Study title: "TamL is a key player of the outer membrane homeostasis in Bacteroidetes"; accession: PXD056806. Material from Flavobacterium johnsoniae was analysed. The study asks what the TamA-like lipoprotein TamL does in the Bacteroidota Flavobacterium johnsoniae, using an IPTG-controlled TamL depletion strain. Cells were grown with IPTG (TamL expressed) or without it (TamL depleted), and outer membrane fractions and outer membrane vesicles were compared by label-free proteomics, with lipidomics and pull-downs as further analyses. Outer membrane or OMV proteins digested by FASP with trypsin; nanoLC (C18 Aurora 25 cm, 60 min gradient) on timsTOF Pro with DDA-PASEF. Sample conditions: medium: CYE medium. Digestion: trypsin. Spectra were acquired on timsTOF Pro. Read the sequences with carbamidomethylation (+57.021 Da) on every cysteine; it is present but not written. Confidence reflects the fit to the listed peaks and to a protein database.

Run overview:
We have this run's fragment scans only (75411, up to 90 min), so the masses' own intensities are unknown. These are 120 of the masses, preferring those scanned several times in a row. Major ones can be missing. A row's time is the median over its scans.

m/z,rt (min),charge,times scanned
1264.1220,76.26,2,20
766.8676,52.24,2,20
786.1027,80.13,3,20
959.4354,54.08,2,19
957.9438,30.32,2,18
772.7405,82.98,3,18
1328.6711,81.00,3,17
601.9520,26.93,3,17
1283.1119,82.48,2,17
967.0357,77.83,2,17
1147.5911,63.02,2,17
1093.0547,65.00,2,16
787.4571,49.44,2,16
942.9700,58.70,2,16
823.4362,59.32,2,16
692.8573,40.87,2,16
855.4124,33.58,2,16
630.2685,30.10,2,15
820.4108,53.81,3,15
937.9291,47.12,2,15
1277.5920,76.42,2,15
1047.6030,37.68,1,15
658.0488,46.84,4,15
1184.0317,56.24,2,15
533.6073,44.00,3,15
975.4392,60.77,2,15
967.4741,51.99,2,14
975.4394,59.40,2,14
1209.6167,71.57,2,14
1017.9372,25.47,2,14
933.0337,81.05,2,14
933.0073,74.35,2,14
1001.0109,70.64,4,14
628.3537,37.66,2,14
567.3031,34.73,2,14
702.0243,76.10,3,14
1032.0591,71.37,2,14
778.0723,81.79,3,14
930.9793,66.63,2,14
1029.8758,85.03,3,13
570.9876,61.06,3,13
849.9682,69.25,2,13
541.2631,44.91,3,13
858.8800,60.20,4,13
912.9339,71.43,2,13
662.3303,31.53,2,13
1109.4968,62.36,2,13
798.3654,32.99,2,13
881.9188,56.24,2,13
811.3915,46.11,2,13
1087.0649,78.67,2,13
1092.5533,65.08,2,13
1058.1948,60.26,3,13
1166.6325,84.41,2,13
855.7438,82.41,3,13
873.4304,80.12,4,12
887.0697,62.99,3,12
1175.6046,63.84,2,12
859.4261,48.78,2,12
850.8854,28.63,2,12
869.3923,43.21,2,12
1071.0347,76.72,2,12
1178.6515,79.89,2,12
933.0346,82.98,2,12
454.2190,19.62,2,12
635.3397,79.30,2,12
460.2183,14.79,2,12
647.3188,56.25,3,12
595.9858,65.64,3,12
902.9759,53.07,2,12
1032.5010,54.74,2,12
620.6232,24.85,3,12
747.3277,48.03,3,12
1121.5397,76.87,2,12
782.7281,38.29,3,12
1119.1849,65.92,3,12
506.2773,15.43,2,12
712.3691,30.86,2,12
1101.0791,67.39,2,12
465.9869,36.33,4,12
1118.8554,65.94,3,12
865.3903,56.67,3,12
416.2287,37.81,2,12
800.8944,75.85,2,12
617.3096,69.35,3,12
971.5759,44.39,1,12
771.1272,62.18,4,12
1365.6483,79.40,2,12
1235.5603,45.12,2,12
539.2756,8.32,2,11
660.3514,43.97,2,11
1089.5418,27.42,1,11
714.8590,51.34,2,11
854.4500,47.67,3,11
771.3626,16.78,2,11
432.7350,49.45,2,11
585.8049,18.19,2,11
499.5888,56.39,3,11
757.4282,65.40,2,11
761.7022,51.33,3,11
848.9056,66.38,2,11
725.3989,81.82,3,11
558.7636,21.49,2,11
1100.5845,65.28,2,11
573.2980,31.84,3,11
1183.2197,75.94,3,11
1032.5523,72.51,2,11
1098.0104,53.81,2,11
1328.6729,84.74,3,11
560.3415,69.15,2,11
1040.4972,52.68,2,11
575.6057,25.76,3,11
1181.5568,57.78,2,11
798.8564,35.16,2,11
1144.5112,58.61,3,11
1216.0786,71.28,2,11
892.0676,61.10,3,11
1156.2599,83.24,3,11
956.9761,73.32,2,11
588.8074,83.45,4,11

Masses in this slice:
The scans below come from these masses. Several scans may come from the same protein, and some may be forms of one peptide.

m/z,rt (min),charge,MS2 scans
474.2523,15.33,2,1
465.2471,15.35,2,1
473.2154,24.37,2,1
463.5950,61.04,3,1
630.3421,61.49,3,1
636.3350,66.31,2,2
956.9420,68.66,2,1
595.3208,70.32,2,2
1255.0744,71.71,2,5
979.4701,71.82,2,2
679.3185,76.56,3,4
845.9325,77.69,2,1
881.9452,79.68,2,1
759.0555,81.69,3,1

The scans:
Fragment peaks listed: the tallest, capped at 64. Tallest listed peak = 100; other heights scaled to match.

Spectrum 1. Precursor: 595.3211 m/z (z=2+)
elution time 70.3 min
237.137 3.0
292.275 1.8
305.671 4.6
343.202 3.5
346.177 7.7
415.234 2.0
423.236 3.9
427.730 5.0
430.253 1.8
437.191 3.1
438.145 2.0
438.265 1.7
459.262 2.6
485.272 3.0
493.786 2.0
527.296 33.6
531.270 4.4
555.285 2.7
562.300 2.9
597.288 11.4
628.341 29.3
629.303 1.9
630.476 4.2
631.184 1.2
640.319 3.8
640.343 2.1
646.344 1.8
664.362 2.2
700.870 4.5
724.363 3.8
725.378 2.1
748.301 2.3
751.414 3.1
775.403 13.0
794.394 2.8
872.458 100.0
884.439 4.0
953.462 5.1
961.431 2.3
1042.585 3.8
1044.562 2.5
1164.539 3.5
Peptide: FGLPFTPSAPR, 99%
Matched peaks: {"y6-H2O²⁺": 305.67, "int PFT": 346.18, "b4": 415.23, "y8-H2O²⁺": 427.73, "int LPFT": 459.26, "y5": 527.30, "b5": 562.30, "y6": 628.34, "y7": 775.40, "y8": 872.46, "y10": 1042.59}

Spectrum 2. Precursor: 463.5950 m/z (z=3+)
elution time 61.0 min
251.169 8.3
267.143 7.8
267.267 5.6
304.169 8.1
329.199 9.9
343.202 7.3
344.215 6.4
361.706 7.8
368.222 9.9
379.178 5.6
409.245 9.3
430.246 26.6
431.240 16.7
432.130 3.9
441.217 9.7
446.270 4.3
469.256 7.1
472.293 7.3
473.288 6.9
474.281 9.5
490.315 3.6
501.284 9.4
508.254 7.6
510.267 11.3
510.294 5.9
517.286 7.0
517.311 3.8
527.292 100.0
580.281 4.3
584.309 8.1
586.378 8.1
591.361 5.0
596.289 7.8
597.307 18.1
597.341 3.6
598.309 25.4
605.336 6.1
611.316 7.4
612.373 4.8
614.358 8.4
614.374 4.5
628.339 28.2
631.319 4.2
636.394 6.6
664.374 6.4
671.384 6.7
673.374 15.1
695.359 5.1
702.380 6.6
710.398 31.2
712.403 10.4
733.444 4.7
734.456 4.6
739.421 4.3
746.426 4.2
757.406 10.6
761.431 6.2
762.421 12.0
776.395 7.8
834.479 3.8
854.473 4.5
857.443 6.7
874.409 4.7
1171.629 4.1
Against scan 1, this peptide measures about 199.14 Da heavier. Shared peaks include scan 1's y5 and y6. Shifted by that mass: that scan's b5 to 761.43 (b7 here).
Peptide: AKFGLPFTPSAPR, 99%
Matched peaks: {"b3-H2O": 329.20, "y5-NH3": 510.27, "b5": 517.31, "y5": 527.29, "b6-NH3": 597.34, "y6-NH3": 611.32, "y6": 628.34, "b7": 761.43, "y11-H2O": 1171.63}

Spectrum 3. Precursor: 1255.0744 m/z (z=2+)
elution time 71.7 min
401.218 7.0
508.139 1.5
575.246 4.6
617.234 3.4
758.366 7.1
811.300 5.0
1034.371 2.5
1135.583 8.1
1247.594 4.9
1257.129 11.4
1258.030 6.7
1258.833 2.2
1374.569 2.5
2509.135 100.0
Peptide: NNDCIAACDQVINSGLYSIEPR, 60%
Matched peaks: {"y3": 401.22, "b5": 617.23, "b9": 1034.37, "y10": 1135.58, "b12": 1374.57}

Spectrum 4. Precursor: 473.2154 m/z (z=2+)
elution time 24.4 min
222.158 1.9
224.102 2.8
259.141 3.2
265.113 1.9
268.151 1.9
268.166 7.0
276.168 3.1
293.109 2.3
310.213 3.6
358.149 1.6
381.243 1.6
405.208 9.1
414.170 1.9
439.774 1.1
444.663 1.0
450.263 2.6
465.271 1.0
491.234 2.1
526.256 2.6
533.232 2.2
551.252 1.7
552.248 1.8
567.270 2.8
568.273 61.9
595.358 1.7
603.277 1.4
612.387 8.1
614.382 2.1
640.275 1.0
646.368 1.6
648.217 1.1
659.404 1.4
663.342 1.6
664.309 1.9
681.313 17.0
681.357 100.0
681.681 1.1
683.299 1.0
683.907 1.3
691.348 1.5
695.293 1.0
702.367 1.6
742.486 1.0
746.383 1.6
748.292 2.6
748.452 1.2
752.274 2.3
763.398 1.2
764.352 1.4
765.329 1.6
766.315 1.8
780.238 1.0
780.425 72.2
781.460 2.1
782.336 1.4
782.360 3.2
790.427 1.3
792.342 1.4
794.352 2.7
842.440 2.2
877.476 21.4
Peptide: YTNNFMR, 90%
Matched peaks: {"y4": 567.27, "b5": 640.28, "y5": 681.31, "y6-H2O": 764.35, "y6-NH3": 765.33, "y6": 782.36}

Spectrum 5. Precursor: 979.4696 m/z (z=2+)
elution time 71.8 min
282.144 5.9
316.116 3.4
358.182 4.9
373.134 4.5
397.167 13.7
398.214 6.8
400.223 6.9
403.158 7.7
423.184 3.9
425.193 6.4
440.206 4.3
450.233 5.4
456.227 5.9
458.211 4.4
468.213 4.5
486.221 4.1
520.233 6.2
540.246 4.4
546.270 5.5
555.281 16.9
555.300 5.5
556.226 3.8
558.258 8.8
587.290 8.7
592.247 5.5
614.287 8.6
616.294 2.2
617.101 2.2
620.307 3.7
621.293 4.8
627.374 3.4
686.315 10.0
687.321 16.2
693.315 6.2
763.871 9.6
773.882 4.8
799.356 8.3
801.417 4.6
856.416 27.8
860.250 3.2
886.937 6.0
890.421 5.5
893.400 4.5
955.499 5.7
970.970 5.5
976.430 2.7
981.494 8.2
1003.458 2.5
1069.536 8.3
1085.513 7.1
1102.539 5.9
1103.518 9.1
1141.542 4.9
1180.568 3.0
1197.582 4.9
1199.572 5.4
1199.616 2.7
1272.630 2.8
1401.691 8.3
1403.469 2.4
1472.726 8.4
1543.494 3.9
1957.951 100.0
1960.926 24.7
Peptide: EGLDAAGFQNVGIMSYSAK, 99%
Matched peaks: {"b3-H2O": 282.14, "b4-H2O": 397.17, "y4-H2O": 450.23, "b5-H2O": 468.21, "b5": 486.22, "y5": 555.28, "b7": 614.29, "y6": 686.32, "y15-NH3²⁺": 763.87, "y8": 856.42, "y9": 955.50, "precursor-NH3²⁺": 970.97, "b10": 1003.46, "y10": 1069.54, "b12-H2O": 1141.54, "y11-NH3": 1180.57, "y11": 1197.58, "b13": 1272.63, "y13": 1401.69, "y14": 1472.73, "precursor": 1957.95}

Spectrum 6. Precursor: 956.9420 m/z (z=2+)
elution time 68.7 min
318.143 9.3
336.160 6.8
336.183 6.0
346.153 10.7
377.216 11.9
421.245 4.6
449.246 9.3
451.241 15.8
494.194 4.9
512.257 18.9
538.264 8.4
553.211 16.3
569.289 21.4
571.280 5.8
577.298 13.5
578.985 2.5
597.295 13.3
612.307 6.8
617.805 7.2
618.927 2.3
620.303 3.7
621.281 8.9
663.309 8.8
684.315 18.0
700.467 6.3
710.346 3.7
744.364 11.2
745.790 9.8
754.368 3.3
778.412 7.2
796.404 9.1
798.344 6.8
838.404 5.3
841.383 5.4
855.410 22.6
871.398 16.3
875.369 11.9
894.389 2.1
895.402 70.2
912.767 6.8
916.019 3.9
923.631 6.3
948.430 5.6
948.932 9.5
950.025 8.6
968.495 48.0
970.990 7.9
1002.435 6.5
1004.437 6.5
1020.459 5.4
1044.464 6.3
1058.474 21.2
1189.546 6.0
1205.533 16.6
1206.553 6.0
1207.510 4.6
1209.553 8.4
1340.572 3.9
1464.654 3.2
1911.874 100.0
Peptide: ATYLQMFYPNN[Deamidated]GPHMK, 98%
Matched peaks: {"b3-H2O": 318.14, "b3": 336.16, "a4": 421.25, "b4": 449.25, "y4": 512.26, "y5": 569.29, "b5": 577.30, "y6": 684.32, "y7": 798.34, "b7": 855.41, "b15-NH3²⁺": 875.37, "y8": 895.40, "precursor-NH3²⁺": 948.43, "precursor-NH3²⁺ iso1": 948.93, "y9": 1058.47, "y10": 1205.53, "y12": 1464.65}

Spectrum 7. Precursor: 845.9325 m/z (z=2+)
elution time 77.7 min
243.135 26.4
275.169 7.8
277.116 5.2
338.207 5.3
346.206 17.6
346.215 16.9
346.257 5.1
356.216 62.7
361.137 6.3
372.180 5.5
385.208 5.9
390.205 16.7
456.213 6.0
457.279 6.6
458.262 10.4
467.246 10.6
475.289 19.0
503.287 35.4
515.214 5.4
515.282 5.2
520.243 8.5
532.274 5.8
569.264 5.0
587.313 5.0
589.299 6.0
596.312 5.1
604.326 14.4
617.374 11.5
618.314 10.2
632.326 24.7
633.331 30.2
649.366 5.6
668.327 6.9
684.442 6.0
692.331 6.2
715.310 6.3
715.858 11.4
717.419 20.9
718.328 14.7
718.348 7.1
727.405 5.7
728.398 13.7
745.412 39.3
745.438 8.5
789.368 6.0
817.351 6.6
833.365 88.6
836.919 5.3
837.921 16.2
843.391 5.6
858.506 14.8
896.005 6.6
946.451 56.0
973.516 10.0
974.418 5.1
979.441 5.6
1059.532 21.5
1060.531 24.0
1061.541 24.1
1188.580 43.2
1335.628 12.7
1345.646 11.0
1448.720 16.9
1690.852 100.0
Peptide: LELFELIDENEAAGK, 99%
Matched peaks: {"b2": 243.14, "y3": 275.17, "int FE": 277.12, "b3-H2O": 338.21, "y4": 346.21, "b3": 356.22, "int ELF": 390.21, "a4": 475.29, "b4": 503.29, "y6": 589.30, "b5": 632.33, "y12²⁺": 668.33, "y13-H2O²⁺": 715.86, "a6": 717.42, "y7": 718.33, "b6-H2O": 727.41, "b6": 745.41, "y8": 833.37, "precursor-H2O²⁺": 836.92, "b7": 858.51, "y9": 946.45, "b8": 973.52, "y10": 1059.53, "y10 iso1": 1060.53, "y10 iso2": 1061.54, "y11": 1188.58, "y12": 1335.63, "b11": 1345.65, "y13": 1448.72, "precursor": 1690.85}

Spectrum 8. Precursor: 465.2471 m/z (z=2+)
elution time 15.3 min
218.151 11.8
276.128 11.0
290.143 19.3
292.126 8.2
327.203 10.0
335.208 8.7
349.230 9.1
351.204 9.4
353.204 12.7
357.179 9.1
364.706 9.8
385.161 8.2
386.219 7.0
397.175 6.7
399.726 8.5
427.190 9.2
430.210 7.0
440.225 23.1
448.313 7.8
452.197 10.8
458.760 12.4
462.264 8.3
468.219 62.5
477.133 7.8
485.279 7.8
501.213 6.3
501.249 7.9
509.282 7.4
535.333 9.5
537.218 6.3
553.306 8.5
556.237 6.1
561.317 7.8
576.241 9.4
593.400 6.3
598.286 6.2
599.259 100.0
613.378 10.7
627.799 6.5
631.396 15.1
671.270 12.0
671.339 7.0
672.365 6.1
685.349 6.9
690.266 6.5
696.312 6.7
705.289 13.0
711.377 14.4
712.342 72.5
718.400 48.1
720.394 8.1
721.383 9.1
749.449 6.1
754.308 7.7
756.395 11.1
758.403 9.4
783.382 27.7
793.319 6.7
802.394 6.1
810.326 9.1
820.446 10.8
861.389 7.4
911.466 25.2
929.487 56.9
Peptide: unidentified

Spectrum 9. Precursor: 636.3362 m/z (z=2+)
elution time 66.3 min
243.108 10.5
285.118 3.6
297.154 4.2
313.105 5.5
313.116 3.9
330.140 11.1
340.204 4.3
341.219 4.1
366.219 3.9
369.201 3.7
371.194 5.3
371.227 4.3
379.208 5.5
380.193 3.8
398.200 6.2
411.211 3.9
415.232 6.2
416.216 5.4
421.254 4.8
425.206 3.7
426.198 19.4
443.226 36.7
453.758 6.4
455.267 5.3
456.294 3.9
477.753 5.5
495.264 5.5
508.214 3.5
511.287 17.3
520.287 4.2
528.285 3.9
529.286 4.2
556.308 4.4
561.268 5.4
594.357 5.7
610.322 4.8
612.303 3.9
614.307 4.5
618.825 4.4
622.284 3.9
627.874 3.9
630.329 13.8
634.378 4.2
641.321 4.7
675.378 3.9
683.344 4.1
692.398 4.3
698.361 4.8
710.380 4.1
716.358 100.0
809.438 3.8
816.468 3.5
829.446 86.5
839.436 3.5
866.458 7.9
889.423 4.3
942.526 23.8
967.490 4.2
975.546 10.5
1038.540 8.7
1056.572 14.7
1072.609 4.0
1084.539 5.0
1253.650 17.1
Peptide: SGANLISTYFAK, 90%
Matched peaks: {"int GAN": 243.11, "b4-NH3": 313.12, "b4": 330.14, "int NLI": 341.22, "y7²⁺": 415.23, "b5-H2O": 425.21, "b5-NH3": 426.20, "b5": 443.23, "y9-NH3²⁺": 520.29, "y4": 528.29, "b6": 556.31, "y5-NH3": 612.30, "y6-H2O": 698.36, "y6": 716.36, "y7": 829.45, "y8": 942.53, "y9": 1056.57}

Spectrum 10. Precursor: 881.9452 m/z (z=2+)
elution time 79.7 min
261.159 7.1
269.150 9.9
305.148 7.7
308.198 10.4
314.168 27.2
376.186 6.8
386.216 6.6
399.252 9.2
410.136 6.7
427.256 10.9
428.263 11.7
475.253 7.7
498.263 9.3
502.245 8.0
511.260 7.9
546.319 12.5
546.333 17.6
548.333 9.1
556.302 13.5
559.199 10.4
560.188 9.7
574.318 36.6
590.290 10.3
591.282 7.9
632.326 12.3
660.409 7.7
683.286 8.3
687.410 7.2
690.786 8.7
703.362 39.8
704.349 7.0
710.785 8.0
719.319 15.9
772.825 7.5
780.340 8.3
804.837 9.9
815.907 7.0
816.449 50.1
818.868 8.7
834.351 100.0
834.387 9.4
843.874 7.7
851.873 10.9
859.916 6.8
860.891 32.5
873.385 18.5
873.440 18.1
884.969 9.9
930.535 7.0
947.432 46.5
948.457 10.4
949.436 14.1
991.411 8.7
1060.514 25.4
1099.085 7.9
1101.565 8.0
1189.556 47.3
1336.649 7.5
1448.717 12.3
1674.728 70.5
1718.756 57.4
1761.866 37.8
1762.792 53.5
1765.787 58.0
Peptide: ALELFELIDEN[Deamidated]EAAGK, 95%
Matched peaks: {"b3": 314.17, "b4": 427.26, "y5": 475.25, "b5": 574.32, "y6": 590.29, "b6": 703.36, "y7": 719.32, "b7": 816.45, "y8": 834.35, "precursor-NH3²⁺": 873.44, "y9": 947.43, "y10": 1060.51, "y11": 1189.56, "y12": 1336.65}

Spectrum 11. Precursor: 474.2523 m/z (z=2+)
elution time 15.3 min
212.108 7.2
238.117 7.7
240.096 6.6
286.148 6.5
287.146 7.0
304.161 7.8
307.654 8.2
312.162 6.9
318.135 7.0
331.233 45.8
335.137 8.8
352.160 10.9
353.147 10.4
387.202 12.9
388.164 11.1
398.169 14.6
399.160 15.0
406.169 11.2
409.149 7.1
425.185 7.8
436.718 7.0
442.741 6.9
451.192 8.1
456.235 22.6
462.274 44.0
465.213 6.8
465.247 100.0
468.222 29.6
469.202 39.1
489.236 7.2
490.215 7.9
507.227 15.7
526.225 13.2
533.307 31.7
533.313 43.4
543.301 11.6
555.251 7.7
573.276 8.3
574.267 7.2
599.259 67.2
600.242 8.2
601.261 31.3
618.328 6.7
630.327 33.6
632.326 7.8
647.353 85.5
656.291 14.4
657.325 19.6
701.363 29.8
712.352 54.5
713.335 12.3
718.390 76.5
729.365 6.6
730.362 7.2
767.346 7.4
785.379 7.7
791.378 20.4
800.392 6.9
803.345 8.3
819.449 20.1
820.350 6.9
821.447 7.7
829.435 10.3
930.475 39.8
Peptide: QTANAMLAK, 99%
Matched peaks: {"y3": 331.23, "int ANAM": 388.16, "b4-NH3": 398.17, "y4": 462.27, "precursor-H2O²⁺": 465.25, "b5-H2O": 468.22, "b5-NH3": 469.20, "y5": 533.31, "b6-H2O": 599.26, "b6-NH3": 600.24, "y6-NH3": 630.33, "y6": 647.35, "y7-NH3": 701.36, "b7-H2O": 712.35, "b7-NH3": 713.34, "y7": 718.39, "b7": 730.36, "y8": 819.45}

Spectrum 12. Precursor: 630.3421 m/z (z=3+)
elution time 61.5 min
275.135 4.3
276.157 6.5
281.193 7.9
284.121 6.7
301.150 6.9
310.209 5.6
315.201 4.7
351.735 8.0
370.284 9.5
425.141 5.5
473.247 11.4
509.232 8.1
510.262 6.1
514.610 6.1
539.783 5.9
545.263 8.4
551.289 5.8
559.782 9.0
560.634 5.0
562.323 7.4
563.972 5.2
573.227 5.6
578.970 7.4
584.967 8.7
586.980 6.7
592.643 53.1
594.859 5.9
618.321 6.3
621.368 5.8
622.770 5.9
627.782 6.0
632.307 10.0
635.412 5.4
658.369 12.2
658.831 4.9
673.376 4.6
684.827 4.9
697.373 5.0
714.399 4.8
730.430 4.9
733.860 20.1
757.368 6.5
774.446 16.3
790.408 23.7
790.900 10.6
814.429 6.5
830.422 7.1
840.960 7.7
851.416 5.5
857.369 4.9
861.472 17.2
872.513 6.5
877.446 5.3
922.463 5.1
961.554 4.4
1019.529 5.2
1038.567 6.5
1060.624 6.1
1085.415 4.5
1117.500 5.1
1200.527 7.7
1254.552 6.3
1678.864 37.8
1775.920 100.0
Peptide: IPVLVIHDNDDPEVSVK, 90%
Matched peaks: {"b3": 310.21, "y3-H2O": 315.20, "y16³⁺": 592.64, "y11²⁺": 627.78, "y6": 658.37, "y13²⁺": 733.86, "y14²⁺": 790.41, "y10": 1117.50, "y11": 1254.55, "y15": 1678.86, "y16": 1775.92}

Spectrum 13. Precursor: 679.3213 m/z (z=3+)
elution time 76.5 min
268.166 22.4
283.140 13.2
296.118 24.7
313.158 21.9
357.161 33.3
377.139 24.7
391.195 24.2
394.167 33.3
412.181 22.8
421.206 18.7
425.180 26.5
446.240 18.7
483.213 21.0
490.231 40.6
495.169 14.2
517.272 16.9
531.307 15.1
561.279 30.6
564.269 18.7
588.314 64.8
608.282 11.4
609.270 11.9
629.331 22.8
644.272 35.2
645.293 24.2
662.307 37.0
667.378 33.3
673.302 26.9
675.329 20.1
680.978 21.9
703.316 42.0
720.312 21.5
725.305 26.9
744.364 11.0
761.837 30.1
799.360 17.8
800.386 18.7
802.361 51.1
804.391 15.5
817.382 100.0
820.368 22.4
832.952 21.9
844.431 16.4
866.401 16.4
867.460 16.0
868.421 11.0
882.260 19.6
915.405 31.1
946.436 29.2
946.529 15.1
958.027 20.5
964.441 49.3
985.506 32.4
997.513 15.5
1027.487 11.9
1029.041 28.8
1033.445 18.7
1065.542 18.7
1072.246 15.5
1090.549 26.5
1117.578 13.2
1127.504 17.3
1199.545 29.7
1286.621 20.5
Peptide: STLPEFYAYFNDANDIR, 90%
Matched peaks: {"int YFN": 425.18, "y4": 517.27, "y9²⁺": 564.27, "y5": 588.31, "precursor-H2O³⁺": 673.30, "b6": 675.33, "y7-H2O": 799.36, "y7": 817.38, "y8-H2O": 946.44, "y8": 964.44, "y9": 1127.50}

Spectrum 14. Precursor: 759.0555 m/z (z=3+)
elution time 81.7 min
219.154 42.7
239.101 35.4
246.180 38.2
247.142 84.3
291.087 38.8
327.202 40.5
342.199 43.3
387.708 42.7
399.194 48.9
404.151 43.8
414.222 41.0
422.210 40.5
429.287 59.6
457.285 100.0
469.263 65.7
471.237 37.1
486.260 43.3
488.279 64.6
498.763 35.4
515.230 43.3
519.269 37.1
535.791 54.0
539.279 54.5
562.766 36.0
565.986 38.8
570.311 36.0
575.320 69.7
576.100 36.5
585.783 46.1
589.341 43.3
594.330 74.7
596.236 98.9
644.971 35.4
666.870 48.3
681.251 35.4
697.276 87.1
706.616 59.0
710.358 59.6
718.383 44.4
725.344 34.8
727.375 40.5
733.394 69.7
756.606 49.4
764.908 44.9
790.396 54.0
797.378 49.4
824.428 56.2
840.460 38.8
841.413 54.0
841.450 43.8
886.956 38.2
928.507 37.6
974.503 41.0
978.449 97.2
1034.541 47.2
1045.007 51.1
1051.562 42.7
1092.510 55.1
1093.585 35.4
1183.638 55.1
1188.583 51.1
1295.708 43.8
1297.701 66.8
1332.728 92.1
Peptide: VFPIPTNAMVLNPALTQNDGY, 90%
Matched peaks: {"y2": 239.10, "b2": 247.14, "int VLN": 327.20, "a4": 429.29, "b4": 457.29, "int PTNAM": 515.23, "y5": 596.24, "y6": 697.28, "b8": 840.46, "y9": 978.45, "y10": 1092.51, "b11": 1183.64, "b12": 1297.70}

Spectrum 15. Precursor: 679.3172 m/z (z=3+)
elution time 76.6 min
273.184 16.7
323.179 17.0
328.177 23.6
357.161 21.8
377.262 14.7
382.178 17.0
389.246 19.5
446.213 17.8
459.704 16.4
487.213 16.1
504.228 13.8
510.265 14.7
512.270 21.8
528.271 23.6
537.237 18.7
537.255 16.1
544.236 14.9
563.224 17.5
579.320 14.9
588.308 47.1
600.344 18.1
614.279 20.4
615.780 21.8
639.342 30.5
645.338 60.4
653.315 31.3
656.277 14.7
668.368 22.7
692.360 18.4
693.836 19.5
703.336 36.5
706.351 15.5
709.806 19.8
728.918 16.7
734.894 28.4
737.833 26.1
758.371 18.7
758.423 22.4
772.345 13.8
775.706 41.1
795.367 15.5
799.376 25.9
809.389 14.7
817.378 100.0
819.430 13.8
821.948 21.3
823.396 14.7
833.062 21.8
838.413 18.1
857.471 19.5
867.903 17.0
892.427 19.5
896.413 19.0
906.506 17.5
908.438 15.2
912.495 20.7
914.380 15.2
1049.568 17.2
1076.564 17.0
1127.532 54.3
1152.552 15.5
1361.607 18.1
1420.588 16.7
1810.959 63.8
Peptide: STLPEFYAYFNDANDIR, 99%
Matched peaks: {"int FYA": 382.18, "b5-H2O": 510.27, "b5": 528.27, "int PEFY": 537.24, "y5": 588.31, "y6": 703.34, "y7-H2O": 799.38, "y7": 817.38, "b7": 838.41, "y14²⁺": 867.90, "y9": 1127.53, "y11": 1361.61}

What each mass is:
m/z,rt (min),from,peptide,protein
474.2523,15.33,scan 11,QTANAMLAK,RagB/SusD domain protein (A5FF76)
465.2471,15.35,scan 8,not assigned,-
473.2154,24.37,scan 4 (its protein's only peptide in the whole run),YTNNFMR,Protoporphyrinogen IX oxidase (A0A1M5RFV5) (rests on one peptide)
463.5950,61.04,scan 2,AKFGLPFTPSAPR,RagB/SusD domain protein (A5FF76)
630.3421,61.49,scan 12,IPVLVIHDNDDPEVSVK,Hydrolase or acyltransferase (Alpha/beta hydrolase superfamily)-like protein (A5FGA9)
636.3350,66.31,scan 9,SGANLISTYFAK,Delta-aminolevulinic acid dehydratase (A0A1M5RFL4)
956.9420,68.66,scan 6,ATYLQMFYPNN[Deamidated]GPHMK,RagB/SusD domain protein (A5FF76)
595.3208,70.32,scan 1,FGLPFTPSAPR,RagB/SusD domain protein (A5FF76)
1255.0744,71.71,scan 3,NNDCIAACDQVINSGLYSIEPR (uncertain),"RagB/SusD domain protein (A5FF76), if the peptide is right"
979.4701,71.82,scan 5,EGLDAAGFQNVGIMSYSAK,Delta-aminolevulinic acid dehydratase (A0A1M5RFL4)
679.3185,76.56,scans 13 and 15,STLPEFYAYFNDANDIR,RagB/SusD domain protein (A5FF76)
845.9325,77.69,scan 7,LELFELIDENEAAGK,Ferritin (A5FM49)
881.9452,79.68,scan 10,ALELFELIDEN[Deamidated]EAAGK,Ferritin (A5FM49)
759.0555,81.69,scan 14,VFPIPTNAMVLNPALTQNDGY,RagB/SusD domain protein (A5FF76)

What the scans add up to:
- Scans 1, 2, 6, 11, 13, 14 and 15: 6 peptides of RagB/SusD domain protein (Fjoh_3126, A5FF76). These scans cover residues 210-218, 254-269, 303-332 and 517-537 of its 537 residues. Scan 3 may belong here too.
- Scans 5 and 9: 2 peptides of Delta-aminolevulinic acid dehydratase (SAMN05444388_108133, A0A1M5RFL4). These scans cover residues 178-196 and 312-323 of its 331 residues.
- Scans 7 and 10: 2 peptides of Ferritin (Fjoh_0690, A5FM49). These scans cover residues 146-161 of its 172 residues.